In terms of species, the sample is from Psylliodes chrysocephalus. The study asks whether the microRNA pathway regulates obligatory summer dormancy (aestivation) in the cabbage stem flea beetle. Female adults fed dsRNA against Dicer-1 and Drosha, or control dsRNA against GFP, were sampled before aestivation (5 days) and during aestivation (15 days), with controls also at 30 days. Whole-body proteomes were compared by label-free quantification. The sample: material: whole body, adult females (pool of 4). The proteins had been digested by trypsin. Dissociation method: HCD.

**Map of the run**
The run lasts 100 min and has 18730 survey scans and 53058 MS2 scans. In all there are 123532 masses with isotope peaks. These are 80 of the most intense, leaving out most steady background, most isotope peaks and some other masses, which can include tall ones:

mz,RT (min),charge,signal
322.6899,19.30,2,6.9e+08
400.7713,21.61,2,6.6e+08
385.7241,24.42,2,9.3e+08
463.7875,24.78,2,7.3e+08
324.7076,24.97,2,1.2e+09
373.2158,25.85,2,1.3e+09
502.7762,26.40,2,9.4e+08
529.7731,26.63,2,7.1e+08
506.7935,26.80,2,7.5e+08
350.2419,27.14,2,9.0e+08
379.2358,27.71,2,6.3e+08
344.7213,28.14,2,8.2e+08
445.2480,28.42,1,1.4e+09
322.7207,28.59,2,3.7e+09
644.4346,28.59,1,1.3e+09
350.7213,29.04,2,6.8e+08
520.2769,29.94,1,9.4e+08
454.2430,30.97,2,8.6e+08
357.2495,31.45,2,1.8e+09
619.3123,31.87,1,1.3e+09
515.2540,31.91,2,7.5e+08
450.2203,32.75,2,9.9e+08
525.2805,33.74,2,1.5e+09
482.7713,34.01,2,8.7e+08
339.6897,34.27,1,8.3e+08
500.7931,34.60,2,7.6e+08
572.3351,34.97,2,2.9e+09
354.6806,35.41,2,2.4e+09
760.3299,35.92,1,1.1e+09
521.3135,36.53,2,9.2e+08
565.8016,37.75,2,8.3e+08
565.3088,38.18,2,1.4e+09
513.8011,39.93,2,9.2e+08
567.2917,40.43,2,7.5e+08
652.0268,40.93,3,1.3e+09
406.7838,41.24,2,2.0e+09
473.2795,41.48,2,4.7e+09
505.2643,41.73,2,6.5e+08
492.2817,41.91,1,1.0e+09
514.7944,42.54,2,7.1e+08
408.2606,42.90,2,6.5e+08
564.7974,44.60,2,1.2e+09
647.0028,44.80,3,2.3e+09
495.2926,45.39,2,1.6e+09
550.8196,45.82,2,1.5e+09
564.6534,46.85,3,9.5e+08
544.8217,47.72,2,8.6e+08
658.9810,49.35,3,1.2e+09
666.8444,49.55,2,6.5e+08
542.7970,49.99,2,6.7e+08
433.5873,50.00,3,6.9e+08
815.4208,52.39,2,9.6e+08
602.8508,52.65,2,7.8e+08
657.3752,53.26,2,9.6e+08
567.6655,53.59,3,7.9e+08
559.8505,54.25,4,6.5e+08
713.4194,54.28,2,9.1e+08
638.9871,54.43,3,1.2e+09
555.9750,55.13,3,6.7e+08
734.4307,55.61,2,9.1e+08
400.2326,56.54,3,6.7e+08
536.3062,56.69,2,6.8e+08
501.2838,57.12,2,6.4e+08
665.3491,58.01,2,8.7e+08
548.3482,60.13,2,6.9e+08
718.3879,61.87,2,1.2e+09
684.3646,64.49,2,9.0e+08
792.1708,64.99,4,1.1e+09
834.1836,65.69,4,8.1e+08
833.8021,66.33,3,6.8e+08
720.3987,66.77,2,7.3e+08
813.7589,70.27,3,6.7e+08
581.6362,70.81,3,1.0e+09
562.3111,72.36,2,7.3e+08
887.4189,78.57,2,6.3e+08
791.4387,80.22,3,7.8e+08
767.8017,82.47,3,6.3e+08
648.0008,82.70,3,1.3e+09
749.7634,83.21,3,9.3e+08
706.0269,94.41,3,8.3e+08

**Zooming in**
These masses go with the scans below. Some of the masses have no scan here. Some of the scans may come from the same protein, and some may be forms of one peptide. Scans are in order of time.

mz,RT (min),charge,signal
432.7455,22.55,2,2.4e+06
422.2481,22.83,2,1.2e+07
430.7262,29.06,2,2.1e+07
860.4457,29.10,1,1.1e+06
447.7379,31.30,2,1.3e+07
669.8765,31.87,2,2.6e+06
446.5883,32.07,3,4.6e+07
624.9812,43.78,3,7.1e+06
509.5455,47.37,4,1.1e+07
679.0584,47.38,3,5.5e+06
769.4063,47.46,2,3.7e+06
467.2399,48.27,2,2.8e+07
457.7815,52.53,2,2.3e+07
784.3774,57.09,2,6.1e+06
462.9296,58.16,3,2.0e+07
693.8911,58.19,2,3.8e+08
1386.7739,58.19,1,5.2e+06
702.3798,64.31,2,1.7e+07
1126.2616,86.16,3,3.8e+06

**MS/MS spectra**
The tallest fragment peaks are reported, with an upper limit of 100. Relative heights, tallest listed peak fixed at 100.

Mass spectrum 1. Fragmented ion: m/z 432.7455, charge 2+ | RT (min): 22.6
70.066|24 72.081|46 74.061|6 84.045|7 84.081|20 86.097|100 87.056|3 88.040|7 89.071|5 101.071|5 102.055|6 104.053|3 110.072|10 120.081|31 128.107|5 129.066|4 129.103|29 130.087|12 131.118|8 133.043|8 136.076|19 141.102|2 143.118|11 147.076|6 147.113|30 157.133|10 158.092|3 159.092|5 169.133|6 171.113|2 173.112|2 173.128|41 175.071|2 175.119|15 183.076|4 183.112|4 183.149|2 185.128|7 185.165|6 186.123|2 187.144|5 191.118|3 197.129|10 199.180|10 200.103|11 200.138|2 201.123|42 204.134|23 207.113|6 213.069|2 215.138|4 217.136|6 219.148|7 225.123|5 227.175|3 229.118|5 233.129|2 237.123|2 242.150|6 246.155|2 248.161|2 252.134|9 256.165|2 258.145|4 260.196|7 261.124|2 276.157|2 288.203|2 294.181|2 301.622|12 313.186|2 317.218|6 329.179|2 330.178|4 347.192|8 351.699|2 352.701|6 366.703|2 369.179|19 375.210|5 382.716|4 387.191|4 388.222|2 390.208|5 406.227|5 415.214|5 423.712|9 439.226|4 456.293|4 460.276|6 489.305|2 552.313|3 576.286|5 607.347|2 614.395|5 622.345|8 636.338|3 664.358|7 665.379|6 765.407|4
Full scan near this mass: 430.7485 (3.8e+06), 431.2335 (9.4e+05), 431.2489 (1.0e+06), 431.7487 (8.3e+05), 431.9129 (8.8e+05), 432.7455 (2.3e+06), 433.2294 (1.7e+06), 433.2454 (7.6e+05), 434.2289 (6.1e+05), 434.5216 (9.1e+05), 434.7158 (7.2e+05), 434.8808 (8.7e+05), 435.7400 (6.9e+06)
Shortlist:
#1 VTGFIAEK: 0.99
Annotation: 72.081 (imm V) | 74.061 (imm T) | 84.045 (imm E-H2O) | 84.081 (imm K-NH3) | 86.097 (imm L/I) | 102.055 (imm E) | 120.081 (imm F) | 129.103 (y1-H2O) | 130.087 (y1-NH3) | 147.113 (y1) | 173.128 (a2) | 183.112 (b2-H2O) | 201.123 (b2) | 258.145 (b3) | 276.157 (y2) | 329.179 (y3-H2O) | 347.192 (y3) | 460.276 (y4) | 607.347 (y5) | 664.358 (y6) | 765.407 (y7)

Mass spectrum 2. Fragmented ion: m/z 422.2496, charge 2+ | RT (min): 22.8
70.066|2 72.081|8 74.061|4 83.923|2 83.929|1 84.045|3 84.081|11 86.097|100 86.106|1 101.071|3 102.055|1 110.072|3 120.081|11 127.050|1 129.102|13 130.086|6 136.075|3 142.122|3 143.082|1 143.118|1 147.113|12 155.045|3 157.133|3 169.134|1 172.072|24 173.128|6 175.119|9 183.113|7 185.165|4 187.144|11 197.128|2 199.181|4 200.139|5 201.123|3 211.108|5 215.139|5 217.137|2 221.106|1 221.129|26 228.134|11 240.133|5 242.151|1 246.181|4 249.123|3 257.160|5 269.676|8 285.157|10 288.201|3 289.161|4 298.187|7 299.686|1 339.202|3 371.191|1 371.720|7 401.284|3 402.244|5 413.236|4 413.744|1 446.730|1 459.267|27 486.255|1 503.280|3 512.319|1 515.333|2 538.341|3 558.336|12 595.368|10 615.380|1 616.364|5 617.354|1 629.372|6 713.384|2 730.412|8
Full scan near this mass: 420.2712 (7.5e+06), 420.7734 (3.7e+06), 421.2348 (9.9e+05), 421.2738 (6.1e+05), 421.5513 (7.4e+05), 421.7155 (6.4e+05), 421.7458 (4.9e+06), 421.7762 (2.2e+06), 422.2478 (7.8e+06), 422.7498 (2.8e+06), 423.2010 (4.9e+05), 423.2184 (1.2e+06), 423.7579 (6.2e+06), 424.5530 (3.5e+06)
Shortlist:
#1 LNLQEVK: 0.98
Annotation: 72.081 (imm V) | 84.045 (imm E-H2O) | 84.081 (imm K-NH3) | 86.097 (imm L/I) | 101.071 (imm Q) | 102.055 (imm E) | 129.102 (y1-H2O) | 130.086 (y1-NH3) | 147.113 (y1) | 200.139 (a2) | 211.108 (b2-NH3) | 228.134 (b2) | 246.181 (y2) | 299.686 (y5-H2O++) | 371.191 (int LQE) | 486.255 (y4-NH3) | 503.280 (y4) | 616.364 (y5) | 713.384 (y6-NH3) | 730.412 (y6)

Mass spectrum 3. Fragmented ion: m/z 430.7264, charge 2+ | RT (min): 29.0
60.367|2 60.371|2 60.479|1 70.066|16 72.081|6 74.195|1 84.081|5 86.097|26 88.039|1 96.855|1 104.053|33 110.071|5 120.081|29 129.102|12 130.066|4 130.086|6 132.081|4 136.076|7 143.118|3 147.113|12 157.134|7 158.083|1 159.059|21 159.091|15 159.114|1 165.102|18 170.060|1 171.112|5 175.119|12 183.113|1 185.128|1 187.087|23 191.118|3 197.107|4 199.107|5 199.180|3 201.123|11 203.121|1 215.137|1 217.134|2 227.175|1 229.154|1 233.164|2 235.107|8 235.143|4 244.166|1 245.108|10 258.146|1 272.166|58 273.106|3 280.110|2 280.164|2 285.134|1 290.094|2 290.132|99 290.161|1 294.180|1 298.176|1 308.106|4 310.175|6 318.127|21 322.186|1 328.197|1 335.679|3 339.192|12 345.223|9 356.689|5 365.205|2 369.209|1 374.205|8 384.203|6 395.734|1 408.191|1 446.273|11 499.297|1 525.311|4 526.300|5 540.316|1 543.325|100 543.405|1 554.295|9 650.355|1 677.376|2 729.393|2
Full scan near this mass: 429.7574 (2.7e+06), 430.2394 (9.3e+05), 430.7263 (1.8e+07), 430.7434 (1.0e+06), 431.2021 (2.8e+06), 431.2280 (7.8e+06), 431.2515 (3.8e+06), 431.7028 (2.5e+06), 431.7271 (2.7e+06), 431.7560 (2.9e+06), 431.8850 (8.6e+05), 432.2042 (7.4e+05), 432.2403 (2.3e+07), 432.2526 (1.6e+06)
Shortlist:
#1 MWPTVAR: 0.95
Annotation: 70.066 (imm P) | 72.081 (imm V) | 104.053 (imm M) | 143.118 (int VA-CO) | 159.091 (imm W) | 171.112 (int VA) | 175.119 (y1) | 183.113 (int TV-H2O) | 199.107 (int PT) | 201.123 (int TV) | 272.166 (y5++) | 280.164 (int PTV-H2O) | 290.132 (a2) | 298.176 (int PTV) | 318.127 (b2) | 328.197 (y3-NH3) | 345.223 (y3) | 356.689 (y6-NH3++) | 365.205 (y6++) | 446.273 (y4) | 525.311 (y5-H2O) | 526.300 (y5-NH3) | 543.325 (y5)

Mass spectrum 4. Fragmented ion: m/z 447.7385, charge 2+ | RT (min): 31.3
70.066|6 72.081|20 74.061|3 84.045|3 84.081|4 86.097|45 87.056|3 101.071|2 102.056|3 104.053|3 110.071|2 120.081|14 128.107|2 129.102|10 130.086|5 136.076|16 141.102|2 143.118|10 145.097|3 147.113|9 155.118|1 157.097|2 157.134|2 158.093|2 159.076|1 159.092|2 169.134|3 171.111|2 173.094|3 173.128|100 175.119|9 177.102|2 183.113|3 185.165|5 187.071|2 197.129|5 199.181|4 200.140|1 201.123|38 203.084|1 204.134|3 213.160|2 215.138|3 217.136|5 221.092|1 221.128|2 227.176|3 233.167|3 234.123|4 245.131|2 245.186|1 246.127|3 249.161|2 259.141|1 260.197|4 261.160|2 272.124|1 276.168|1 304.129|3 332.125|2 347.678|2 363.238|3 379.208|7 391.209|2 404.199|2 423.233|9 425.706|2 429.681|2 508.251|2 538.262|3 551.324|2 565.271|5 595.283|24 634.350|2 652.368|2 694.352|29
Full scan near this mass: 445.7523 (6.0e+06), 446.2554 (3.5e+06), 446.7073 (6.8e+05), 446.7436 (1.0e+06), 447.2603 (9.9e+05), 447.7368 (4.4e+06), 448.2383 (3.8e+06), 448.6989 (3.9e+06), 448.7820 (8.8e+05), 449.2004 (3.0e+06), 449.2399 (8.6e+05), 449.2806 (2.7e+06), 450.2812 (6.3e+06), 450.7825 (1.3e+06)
Shortlist:
#1 SIVGDFTR: 0.99
Annotation: 72.081 (imm V) | 74.061 (imm T) | 86.097 (imm L/I) | 120.081 (imm F) | 129.102 (int VG-CO) | 157.097 (int VG) | 158.093 (y1-NH3) | 173.128 (a2) | 175.119 (y1) | 183.113 (b2-H2O) | 185.165 (int IV-CO) | 201.123 (b2) | 213.160 (int IV) | 259.141 (y2-NH3) | 272.124 (int VGD) | 276.168 (y2) | 347.678 (y6++) | 423.233 (y3) | 538.262 (y4) | 595.283 (y5) | 694.352 (y6)

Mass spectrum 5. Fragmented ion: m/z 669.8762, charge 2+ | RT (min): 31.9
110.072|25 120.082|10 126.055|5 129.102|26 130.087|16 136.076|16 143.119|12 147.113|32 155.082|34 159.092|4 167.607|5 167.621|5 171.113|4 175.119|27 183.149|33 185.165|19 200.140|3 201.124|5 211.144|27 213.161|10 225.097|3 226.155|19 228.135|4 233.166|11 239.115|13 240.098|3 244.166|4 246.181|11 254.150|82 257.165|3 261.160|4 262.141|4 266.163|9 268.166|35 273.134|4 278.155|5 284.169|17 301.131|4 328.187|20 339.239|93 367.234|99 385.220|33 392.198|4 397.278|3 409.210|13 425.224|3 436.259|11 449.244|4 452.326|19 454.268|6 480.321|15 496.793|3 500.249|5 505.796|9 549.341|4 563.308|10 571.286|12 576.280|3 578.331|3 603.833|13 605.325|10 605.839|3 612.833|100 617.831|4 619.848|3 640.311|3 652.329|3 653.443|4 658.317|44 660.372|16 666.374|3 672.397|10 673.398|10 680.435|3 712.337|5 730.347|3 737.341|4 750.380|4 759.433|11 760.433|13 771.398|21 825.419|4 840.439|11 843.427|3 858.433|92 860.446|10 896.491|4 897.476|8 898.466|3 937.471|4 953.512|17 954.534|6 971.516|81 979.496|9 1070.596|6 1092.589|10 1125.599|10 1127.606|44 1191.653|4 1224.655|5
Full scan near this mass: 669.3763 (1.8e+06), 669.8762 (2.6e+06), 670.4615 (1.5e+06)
Shortlist:
#1 LPGVISISADTHK via the M+1 peak: 0.99
Annotation: 110.072 (imm H) | 129.102 (y1-H2O) | 130.087 (y1-NH3) | 147.113 (y1) | 155.082 (int PG) | 183.149 (a2) | 185.165 (int VI-CO) | 201.124 (int IS) | 211.144 (b2) | 213.161 (int VI) | 239.115 (int TH) | 254.150 (int PGV) | 266.163 (y2-H2O) | 268.166 (b3) | 284.169 (y2) | 339.239 (a4) | 367.234 (b4) | 385.220 (y3) | 452.326 (a5) | 454.268 (int PGVIS) | 480.321 (b5) | 500.249 (y4) | 549.341 (b6-H2O) | 571.286 (y5) | 603.833 (y12-H2O++) | 612.833 (y12++) | 640.311 (y6-H2O) | 658.317 (y6) | 660.372 (p-H2O++) | 680.435 (b7) | 771.398 (y7) | 858.433 (y8) | 971.516 (y9) | 1070.596 (y10) | 1127.606 (y11) | 1191.653 (b12) | 1224.655 (y12)

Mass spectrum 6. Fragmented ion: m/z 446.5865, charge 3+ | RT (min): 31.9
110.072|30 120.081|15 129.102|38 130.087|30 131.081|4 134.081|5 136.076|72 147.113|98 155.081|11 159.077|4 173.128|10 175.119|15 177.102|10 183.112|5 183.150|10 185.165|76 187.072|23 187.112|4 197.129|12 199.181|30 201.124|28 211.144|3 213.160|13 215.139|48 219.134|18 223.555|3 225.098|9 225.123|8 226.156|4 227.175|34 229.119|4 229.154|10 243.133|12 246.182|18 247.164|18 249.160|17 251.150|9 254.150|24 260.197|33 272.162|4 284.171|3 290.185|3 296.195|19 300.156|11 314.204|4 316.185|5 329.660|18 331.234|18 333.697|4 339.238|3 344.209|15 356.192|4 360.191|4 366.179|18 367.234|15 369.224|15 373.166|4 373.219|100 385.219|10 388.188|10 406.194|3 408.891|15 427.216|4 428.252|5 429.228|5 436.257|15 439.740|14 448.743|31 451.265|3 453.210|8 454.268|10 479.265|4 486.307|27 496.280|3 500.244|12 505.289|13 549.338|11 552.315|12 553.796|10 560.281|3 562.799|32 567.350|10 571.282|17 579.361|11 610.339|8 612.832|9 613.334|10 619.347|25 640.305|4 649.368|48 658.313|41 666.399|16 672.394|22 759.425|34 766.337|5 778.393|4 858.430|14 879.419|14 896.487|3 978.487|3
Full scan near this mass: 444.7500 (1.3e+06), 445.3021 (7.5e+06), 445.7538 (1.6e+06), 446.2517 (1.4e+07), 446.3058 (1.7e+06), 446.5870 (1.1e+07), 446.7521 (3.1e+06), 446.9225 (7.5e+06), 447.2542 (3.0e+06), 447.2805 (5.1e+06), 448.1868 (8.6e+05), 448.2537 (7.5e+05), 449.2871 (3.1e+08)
Shortlist:
#1 LPGVISISADTHK: 0.99
Annotation: 110.072 (imm H) | 129.102 (y1-H2O) | 130.087 (y1-NH3) | 147.113 (y1) | 183.150 (a2) | 211.144 (b2) | 254.150 (int PGV) | 272.162 (int ISA) | 284.171 (y2) | 296.195 (int ISI-H2O) | 314.204 (int ISI) | 329.660 (y6++) | 339.238 (a4) | 367.234 (b4) | 385.219 (y3) | 408.891 (y12+++) | 454.268 (int PGVIS) | 500.244 (y4) | 549.338 (b6-H2O) | 567.350 (b6) | 571.282 (y5) | 612.832 (y12++) | 613.334 (y12++ M+1) | 640.305 (y6-H2O) | 658.313 (y6) | 858.430 (y8)

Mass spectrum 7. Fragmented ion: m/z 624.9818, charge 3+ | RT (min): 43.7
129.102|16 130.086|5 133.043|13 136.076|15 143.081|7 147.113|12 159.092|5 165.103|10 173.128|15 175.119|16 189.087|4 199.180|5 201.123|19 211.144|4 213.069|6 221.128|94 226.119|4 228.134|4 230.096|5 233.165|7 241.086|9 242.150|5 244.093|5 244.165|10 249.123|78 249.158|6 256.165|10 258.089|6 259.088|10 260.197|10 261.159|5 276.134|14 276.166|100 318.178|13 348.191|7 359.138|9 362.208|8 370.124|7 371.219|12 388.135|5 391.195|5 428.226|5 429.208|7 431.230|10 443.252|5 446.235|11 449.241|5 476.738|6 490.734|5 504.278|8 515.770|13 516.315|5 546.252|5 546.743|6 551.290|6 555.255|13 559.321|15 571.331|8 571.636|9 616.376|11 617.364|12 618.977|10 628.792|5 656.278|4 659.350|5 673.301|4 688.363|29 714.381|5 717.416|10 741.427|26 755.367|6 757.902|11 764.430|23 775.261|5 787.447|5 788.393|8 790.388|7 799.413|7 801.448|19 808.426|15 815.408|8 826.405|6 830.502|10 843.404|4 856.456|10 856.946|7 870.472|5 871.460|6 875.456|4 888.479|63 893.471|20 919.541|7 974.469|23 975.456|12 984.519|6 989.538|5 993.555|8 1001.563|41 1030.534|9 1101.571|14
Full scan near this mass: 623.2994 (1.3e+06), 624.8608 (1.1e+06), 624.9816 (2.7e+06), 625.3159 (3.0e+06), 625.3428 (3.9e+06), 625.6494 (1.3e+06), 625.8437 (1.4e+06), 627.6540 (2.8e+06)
Shortlist:
#1 C[+57.0215]PTSNLVAHEFIIDTR: 0.99
Annotation: 133.043 (a1) | 175.119 (y1) | 230.096 (a2) | 258.089 (b2) | 276.166 (y2) | 359.138 (b3) | 391.195 (y3) | 443.252 (int IIDT) | 490.734 (b9++) | 504.278 (y4) | 515.770 (y8++) | 546.252 (b10-H2O++) | 546.743 (b10-NH3++) | 551.290 (y9++) | 555.255 (b10++) | 571.636 (y15+++) | 617.364 (y5) | 618.977 (p-H2O+++) | 628.792 (b11++) | 656.278 (b6-NH3) | 673.301 (b6) | 714.381 (y12++) | 757.902 (y13++) | 764.430 (y6) | 790.388 (b14-H2O++) | 799.413 (y14-H2O++) | 808.426 (y14++) | 815.408 (a8) | 843.404 (b8) | 856.946 (y15++) | 875.456 (y7-H2O) | 893.471 (y7) | 1030.534 (y8) | 1101.571 (y9)

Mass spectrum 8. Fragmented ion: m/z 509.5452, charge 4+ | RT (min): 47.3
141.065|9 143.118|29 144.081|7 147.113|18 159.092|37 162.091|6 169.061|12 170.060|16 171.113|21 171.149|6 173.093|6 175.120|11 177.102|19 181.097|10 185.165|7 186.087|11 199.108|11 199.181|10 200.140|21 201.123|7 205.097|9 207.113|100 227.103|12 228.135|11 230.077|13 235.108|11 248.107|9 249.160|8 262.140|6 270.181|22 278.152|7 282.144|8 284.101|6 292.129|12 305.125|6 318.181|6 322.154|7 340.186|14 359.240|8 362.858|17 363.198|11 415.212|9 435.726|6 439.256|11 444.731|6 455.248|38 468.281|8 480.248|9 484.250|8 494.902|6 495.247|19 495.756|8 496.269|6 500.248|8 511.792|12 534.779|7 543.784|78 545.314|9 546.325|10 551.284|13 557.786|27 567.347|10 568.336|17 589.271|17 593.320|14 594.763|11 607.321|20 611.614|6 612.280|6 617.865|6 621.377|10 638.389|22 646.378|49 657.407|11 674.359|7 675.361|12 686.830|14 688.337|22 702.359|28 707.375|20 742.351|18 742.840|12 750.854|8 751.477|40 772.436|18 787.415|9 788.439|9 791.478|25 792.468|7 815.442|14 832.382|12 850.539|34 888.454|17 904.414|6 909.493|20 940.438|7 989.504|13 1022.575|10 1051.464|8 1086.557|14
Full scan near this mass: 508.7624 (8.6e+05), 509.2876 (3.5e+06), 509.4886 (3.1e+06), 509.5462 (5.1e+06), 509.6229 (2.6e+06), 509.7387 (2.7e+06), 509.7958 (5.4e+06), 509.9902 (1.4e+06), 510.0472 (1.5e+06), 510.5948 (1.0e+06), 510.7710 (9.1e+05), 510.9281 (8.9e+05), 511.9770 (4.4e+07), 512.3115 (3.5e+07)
Shortlist:
#1 GIIKPEIVVPTTVHAAFDK: 0.99
Annotation: 143.118 (a2) | 147.113 (y1) | 171.113 (b2) | 262.140 (y2) | 340.186 (int PEI) | 362.858 (y10+++) | 435.726 (y8-H2O++) | 439.256 (int PEIV) | 444.731 (y8++) | 468.281 (int IKPE) | 480.248 (y4) | 534.779 (y10-H2O++) | 543.784 (y10++) | 551.284 (y5) | 593.320 (y11++) | 607.321 (int PTTVHA) | 638.389 (b6) | 688.337 (y6) | 751.477 (b7) | 787.415 (y7) | 850.539 (b8) | 888.454 (y8) | 989.504 (y9) | 1086.557 (y10)

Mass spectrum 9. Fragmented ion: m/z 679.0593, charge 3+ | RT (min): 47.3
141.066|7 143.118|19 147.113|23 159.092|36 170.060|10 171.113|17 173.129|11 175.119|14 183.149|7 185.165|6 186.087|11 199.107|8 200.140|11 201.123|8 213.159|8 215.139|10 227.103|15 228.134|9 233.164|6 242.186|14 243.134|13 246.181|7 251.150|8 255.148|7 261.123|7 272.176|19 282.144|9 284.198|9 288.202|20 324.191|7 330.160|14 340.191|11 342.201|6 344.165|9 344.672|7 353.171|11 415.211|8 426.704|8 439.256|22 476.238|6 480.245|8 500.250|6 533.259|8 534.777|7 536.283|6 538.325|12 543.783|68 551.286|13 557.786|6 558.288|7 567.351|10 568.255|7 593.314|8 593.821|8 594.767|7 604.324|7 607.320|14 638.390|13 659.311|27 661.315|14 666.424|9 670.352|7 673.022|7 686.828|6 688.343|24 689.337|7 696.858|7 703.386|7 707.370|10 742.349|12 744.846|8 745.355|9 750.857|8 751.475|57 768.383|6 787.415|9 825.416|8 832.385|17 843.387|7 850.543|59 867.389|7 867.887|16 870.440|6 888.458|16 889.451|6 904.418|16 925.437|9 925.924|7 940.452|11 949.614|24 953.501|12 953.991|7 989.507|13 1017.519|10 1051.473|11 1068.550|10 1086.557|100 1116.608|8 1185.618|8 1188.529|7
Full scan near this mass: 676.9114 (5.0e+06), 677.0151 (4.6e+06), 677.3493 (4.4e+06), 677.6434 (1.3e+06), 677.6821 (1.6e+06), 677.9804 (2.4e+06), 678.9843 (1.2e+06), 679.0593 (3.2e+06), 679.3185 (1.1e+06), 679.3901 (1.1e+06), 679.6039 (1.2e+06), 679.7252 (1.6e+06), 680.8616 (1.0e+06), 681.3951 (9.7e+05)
Same neutral mass as scan 8, at another charge and at about the same time. The peaks in common include that scan's y5, y6, y7, y8, y9, y10, y10++ and y11++.
Shortlist:
#1 GIIKPEIVVPTTVHAAFDK: 0.99
Annotation: 143.118 (a2) | 147.113 (y1) | 171.113 (b2) | 284.198 (b3) | 324.191 (int EIV-H2O) | 342.201 (int EIV) | 344.672 (y6++) | 439.256 (int PEIV) | 480.245 (y4) | 534.777 (y10-H2O++) | 536.283 (int PTTVH) | 538.325 (int PEIVV) | 543.783 (y10++) | 551.286 (y5) | 593.314 (y11++) | 607.320 (int PTTVHA) | 638.390 (b6) | 688.343 (y6) | 751.475 (b7) | 787.415 (y7) | 850.543 (b8) | 870.440 (y8-H2O) | 888.458 (y8) | 949.614 (b9) | 989.507 (y9) | 1068.550 (y10-H2O) | 1086.557 (y10) | 1185.618 (y11)

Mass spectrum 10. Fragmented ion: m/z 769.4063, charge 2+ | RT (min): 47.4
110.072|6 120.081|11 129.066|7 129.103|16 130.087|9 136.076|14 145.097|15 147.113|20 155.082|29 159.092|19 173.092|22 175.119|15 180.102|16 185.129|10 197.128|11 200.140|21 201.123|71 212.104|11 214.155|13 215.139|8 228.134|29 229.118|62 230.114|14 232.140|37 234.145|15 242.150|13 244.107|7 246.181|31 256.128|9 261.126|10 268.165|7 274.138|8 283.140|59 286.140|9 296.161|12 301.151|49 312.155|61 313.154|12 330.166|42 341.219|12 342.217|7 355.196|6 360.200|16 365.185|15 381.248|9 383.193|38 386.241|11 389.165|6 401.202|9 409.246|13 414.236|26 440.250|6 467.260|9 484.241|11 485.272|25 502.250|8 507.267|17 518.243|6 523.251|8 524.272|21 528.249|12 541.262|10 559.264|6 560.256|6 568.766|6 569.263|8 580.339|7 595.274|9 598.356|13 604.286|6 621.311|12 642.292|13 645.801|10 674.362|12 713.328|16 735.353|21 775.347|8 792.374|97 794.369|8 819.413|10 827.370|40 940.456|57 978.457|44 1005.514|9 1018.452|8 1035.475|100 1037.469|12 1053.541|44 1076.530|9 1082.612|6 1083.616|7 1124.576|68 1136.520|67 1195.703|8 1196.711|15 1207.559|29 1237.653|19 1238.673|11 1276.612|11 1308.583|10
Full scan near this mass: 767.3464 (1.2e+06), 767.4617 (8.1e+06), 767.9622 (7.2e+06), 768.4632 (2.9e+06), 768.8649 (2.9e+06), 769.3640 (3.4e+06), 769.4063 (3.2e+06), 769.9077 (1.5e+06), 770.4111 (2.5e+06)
Shortlist:
#1 ATQIAILNANYMSK: 0.99
Annotation: 129.103 (y1-H2O) | 130.087 (y1-NH3) | 136.076 (imm Y) | 145.097 (a2) | 147.113 (y1) | 155.082 (b2-H2O) | 173.092 (b2) | 234.145 (y2) | 283.140 (b3-H2O) | 301.151 (b3) | 341.219 (int ILN) | 365.185 (y3) | 386.241 (a4) | 414.236 (b4) | 467.260 (b5-H2O) | 485.272 (b5) | 528.249 (y4) | 598.356 (b6) | 642.292 (y5) | 674.362 (y12-H2O++) | 713.328 (y6) | 827.370 (y7) | 940.456 (y8) | 1053.541 (y9) | 1124.576 (y10) | 1237.653 (y11)

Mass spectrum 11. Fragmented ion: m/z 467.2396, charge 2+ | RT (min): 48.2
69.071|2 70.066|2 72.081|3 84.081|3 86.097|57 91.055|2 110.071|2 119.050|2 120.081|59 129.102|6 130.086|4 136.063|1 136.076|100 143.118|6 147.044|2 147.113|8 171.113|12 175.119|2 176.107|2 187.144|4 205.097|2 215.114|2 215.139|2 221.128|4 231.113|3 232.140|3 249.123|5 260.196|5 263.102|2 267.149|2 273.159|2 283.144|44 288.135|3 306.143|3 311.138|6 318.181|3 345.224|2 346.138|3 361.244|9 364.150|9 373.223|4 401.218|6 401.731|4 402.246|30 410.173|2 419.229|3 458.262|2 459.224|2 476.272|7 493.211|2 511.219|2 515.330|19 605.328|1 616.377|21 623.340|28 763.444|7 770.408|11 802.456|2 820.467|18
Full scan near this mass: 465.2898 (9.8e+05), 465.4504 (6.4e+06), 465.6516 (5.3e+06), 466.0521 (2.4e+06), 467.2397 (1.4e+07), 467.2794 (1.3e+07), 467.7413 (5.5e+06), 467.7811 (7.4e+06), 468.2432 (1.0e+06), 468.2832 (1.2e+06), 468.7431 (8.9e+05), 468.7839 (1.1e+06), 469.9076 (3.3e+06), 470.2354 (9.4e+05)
Shortlist:
#1 YFFDTLK: 0.99
Annotation: 84.081 (imm K-NH3) | 86.097 (imm L/I) | 120.081 (imm F) | 129.102 (y1-H2O) | 130.086 (y1-NH3) | 136.076 (imm Y) | 147.113 (y1) | 187.144 (int TL-CO) | 215.139 (int TL) | 260.196 (y2) | 263.102 (int FD) | 283.144 (a2) | 311.138 (b2) | 346.138 (int FDT-H2O) | 361.244 (y3) | 364.150 (int FDT) | 410.173 (int FFD) | 458.262 (y4-H2O) | 476.272 (y4) | 511.219 (int FFDT) | 605.328 (y5-H2O) | 623.340 (y5) | 770.408 (y6)

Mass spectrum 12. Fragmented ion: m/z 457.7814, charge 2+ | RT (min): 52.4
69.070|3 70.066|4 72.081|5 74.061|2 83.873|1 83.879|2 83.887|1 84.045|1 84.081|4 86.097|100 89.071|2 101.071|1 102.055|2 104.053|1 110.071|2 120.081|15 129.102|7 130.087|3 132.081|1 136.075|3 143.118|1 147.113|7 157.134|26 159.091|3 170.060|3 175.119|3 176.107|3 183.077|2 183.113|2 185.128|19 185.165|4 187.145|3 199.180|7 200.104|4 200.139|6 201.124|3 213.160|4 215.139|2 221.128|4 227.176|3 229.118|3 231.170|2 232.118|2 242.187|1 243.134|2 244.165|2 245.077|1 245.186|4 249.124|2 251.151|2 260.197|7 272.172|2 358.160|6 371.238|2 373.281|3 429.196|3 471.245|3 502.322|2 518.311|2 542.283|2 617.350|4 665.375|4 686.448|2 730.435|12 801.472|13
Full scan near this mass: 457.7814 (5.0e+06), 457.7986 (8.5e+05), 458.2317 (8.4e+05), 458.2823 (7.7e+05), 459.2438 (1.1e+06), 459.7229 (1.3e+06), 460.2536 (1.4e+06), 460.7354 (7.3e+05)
Shortlist:
#1 IALDEILK: 0.99
Annotation: 84.045 (imm E-H2O) | 84.081 (imm K-NH3) | 86.097 (imm L/I) | 102.055 (imm E) | 129.102 (y1-H2O) | 130.087 (y1-NH3) | 147.113 (y1) | 157.134 (a2) | 185.128 (b2) | 199.180 (int IL-CO) | 201.124 (int LD-CO) | 215.139 (int EI-CO) | 227.176 (int IL) | 229.118 (int LD) | 242.187 (y2-H2O) | 243.134 (int EI) | 245.077 (int DE) | 260.197 (y2) | 358.160 (int LDE) | 373.281 (y3) | 429.196 (int ALDE) | 471.245 (int LDEI) | 502.322 (y4) | 542.283 (b5) | 617.350 (y5) | 730.435 (y6) | 801.472 (y7)

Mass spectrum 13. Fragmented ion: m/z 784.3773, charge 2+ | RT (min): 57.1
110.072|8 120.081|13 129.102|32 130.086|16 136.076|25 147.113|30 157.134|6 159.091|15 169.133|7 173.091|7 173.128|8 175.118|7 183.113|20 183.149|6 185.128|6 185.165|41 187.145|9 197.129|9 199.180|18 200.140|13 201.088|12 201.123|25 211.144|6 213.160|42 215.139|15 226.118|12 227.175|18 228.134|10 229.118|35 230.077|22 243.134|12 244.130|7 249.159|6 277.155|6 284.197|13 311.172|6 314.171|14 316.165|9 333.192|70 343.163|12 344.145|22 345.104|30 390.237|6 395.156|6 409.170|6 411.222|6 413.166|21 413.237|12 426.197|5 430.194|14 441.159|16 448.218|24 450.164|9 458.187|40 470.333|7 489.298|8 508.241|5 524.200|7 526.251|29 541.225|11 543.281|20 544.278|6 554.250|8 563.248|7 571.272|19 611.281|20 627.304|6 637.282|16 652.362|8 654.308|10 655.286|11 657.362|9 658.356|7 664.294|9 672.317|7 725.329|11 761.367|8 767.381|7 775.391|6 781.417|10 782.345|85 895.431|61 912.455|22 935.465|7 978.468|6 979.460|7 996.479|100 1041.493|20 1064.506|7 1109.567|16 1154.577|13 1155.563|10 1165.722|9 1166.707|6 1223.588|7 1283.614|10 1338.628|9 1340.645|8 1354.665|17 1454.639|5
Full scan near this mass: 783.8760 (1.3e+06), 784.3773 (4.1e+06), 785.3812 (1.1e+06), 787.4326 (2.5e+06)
Shortlist:
#1 LDDNLTLGNYDWK via the M+1 peak: 0.99
Annotation: 129.102 (y1-H2O) | 130.086 (y1-NH3) | 136.076 (imm Y) | 147.113 (y1) | 159.091 (imm W) | 187.145 (int LT-CO) | 197.129 (int LT-H2O) | 200.140 (int NL-CO) | 201.123 (a2) | 215.139 (int LT) | 228.134 (int NL) | 229.118 (b2) | 230.077 (int DN) | 316.165 (y2-NH3) | 333.192 (y2) | 343.163 (int DNL) | 344.145 (b3) | 345.104 (int DDN) | 430.194 (a4) | 441.159 (b4-NH3) | 448.218 (y3) | 450.164 (int GNYD) | 458.187 (b4) | 554.250 (b5-NH3) | 571.272 (b5) | 611.281 (y4) | 654.308 (b6-H2O) | 655.286 (b6-NH3) | 672.317 (b6) | 725.329 (y5) | 782.345 (y6) | 895.431 (y7) | 978.468 (y8-H2O) | 979.460 (y8-NH3) | 996.479 (y8) | 1109.567 (y9) | 1338.628 (y11)

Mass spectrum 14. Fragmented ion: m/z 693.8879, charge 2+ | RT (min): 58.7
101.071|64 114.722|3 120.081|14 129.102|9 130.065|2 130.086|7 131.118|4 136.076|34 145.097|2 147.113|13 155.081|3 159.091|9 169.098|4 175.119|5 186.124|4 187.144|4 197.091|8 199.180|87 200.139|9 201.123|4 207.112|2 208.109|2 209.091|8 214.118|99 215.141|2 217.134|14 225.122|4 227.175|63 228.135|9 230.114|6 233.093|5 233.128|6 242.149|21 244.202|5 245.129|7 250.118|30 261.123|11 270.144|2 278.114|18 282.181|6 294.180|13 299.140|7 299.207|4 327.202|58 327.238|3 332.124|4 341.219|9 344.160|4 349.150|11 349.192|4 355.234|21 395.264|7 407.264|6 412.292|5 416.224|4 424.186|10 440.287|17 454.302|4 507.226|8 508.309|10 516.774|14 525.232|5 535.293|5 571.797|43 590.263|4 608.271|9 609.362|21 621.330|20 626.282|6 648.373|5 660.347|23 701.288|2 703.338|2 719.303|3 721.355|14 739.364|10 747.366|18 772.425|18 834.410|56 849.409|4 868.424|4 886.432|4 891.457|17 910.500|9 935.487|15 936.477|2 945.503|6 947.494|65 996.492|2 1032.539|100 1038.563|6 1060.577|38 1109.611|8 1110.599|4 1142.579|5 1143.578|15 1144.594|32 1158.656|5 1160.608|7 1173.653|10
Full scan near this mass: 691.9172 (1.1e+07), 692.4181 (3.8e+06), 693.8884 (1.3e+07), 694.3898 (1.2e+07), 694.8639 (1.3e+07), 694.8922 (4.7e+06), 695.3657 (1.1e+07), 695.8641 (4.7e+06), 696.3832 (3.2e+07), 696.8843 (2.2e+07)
Shortlist:
#1 ILQPYYTTLFK: 0.99
Annotation: 101.071 (imm Q) | 120.081 (imm F) | 129.102 (y1-H2O) | 130.086 (y1-NH3) | 136.076 (imm Y) | 147.113 (y1) | 199.180 (a2) | 227.175 (b2) | 294.180 (y2) | 327.238 (a3) | 355.234 (b3) | 407.264 (y3) | 424.186 (int PYY) | 508.309 (y4) | 516.774 (y8++) | 525.232 (int PYYT) | 571.797 (y9-H2O++) | 609.362 (y5) | 626.282 (int PYYTT) | 739.364 (int PYYTTL) | 772.425 (y6) | 935.487 (y7) | 1032.539 (y8) | 1142.579 (y9-H2O) | 1143.578 (y9-NH3) | 1160.608 (y9)

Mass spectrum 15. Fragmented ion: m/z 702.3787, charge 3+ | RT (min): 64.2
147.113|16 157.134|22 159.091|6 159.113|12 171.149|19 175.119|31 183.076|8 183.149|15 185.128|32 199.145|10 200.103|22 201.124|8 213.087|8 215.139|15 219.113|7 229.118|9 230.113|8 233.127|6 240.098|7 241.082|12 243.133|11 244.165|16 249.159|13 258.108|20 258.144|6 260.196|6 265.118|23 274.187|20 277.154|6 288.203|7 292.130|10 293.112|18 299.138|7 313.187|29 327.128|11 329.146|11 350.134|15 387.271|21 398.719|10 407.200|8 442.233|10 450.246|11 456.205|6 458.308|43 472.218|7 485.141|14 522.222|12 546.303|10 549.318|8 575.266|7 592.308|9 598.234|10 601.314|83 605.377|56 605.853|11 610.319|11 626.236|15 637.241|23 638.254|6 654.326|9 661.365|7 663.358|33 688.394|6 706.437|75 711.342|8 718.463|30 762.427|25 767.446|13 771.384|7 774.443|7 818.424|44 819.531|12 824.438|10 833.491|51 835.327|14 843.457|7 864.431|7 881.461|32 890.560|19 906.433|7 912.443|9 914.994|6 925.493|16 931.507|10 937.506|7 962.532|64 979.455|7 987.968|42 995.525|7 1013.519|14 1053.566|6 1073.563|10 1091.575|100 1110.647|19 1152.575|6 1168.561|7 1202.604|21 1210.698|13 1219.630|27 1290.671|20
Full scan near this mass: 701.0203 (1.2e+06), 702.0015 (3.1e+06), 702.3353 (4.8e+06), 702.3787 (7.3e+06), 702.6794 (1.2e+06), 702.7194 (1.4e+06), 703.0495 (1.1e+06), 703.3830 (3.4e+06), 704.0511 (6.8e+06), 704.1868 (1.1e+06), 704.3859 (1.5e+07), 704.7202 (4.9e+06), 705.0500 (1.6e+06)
Shortlist:
#1 LEGKLDIEDPISEYELIK via the M+1 peak: 0.30
Annotation: 147.113 (y1) | 215.139 (a2) | 243.133 (b2) | 260.196 (y2) | 546.303 (y9++) | 864.431 (y7-NH3) | 881.461 (y7) | 1013.519 (b9)

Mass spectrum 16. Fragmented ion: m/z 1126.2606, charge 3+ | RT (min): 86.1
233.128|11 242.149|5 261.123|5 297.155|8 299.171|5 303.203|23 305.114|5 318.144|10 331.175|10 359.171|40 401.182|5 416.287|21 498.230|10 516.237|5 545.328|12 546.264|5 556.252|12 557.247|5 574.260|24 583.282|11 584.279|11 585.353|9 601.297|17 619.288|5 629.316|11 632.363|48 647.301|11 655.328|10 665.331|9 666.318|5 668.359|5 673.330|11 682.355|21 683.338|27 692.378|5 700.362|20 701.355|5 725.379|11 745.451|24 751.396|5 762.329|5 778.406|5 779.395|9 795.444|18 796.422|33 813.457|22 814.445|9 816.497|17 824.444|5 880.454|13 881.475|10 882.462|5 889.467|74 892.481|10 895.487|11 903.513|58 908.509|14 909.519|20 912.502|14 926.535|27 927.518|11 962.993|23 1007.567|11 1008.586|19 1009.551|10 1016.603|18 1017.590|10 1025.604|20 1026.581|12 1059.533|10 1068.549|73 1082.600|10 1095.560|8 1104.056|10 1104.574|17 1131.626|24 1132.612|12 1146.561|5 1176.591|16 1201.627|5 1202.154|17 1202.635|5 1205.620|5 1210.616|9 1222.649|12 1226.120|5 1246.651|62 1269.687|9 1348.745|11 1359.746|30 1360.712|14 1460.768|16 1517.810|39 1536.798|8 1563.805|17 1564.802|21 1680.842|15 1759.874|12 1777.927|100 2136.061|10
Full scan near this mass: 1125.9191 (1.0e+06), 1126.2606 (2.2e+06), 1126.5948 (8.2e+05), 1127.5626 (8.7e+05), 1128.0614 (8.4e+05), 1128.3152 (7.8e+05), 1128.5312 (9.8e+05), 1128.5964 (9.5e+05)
Shortlist:
#1 AINSNTVLLVGSAPNFPYGTIDDISAISELGVK via the M+1 peak: 0.95
Annotation: 233.128 (int PY-CO) | 261.123 (int PY) | 299.171 (b3) | 303.203 (y3) | 318.144 (int PYG) | 359.171 (int PNF) | 416.287 (y4) | 545.328 (y5) | 583.282 (b6-H2O) | 584.279 (b6-NH3) | 601.297 (b6) | 619.288 (int PNFPY) | 632.363 (y6) | 647.301 (int PYGTID) | 682.355 (b7-H2O) | 683.338 (b7-NH3) | 700.362 (b7) | 745.451 (y7) | 795.444 (b8-H2O) | 796.422 (b8-NH3) | 813.457 (b8) | 816.497 (y8) | 880.454 (y17-H2O++) | 889.467 (y17++) | 903.513 (y9) | 908.509 (b9-H2O) | 909.519 (b9-NH3) | 926.535 (b9) | 962.993 (y18++) | 1008.586 (b10-NH3) | 1016.603 (y10) | 1025.604 (b10) | 1059.533 (y20-H2O++) | 1068.549 (y20++) | 1082.600 (b11) | 1095.560 (y21-NH3++) | 1104.056 (y21++) | 1131.626 (y11) | 1246.651 (y12) | 1359.746 (y13) | 1460.768 (y14) | 1517.810 (y15) | 1680.842 (y16) | 1777.927 (y17) | 2136.061 (y20)

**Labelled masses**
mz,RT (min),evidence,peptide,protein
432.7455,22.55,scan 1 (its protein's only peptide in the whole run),VTGFIAEK,MIT domain-containing protein (A0A9P0G6K8) (rests on one peptide)
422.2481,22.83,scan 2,LNLQEVK,Glycine cleavage system P protein (A0A9P0GHQ2)
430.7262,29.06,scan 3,MWPTVAR,Glycine cleavage system P protein (A0A9P0GHQ2)
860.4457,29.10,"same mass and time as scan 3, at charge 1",MWPTVAR,Glycine cleavage system P protein (A0A9P0GHQ2)
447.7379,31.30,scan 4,SIVGDFTR,sphinganine-1-phosphate aldolase (A0A9P0CQL3)
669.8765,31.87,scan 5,LPGVISISADTHK via the M+1 peak,sphinganine-1-phosphate aldolase (A0A9P0CQL3)
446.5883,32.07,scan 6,LPGVISISADTHK,sphinganine-1-phosphate aldolase (A0A9P0CQL3)
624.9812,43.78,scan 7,C[+57.0215]PTSNLVAHEFIIDTR,Glycine cleavage system P protein (A0A9P0GHQ2)
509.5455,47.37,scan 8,GIIKPEIVVPTTVHAAFDK,sphinganine-1-phosphate aldolase (A0A9P0CQL3)
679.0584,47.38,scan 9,GIIKPEIVVPTTVHAAFDK,sphinganine-1-phosphate aldolase (A0A9P0CQL3)
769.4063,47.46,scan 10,ATQIAILNANYMSK,Glycine cleavage system P protein (A0A9P0GHQ2)
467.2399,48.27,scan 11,YFFDTLK,Glycine cleavage system P protein (A0A9P0GHQ2)
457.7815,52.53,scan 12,IALDEILK,sphinganine-1-phosphate aldolase (A0A9P0CQL3)
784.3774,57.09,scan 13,LDDNLTLGNYDWK via the M+1 peak,sphinganine-1-phosphate aldolase (A0A9P0CQL3)
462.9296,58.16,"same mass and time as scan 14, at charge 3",ILQPYYTTLFK,Glycine cleavage system P protein (A0A9P0GHQ2)
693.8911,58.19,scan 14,ILQPYYTTLFK,Glycine cleavage system P protein (A0A9P0GHQ2)
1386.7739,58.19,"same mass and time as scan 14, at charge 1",ILQPYYTTLFK,Glycine cleavage system P protein (A0A9P0GHQ2)
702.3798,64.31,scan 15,LEGKLDIEDPISEYELIK via the M+1 peak (only a guess),"Glycine cleavage system P protein (A0A9P0GHQ2), if the peptide is right"
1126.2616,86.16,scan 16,AINSNTVLLVGSAPNFPYGTIDDISAISELGVK via the M+1 peak,sphinganine-1-phosphate aldolase (A0A9P0CQL3)

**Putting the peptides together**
- Scans 2, 3, 7, 10, 11 and 14: 6 peptides of Glycine cleavage system P protein (PSYICH_LOCUS14010, A0A9P0GHQ2). These scans cover residues 406-412, 417-423, 801-841 and 955-961 of its 984 residues. Scan 15 may belong here too.
- Scans 4, 5, 6, 8, 9, 12, 13 and 16: 6 peptides of sphinganine-1-phosphate aldolase (PSYICH_LOCUS7187, A0A9P0CQL3). These scans cover residues 118-130, 219-237, 266-298, 331-343, 496-503 and 526-533 of its 547 residues.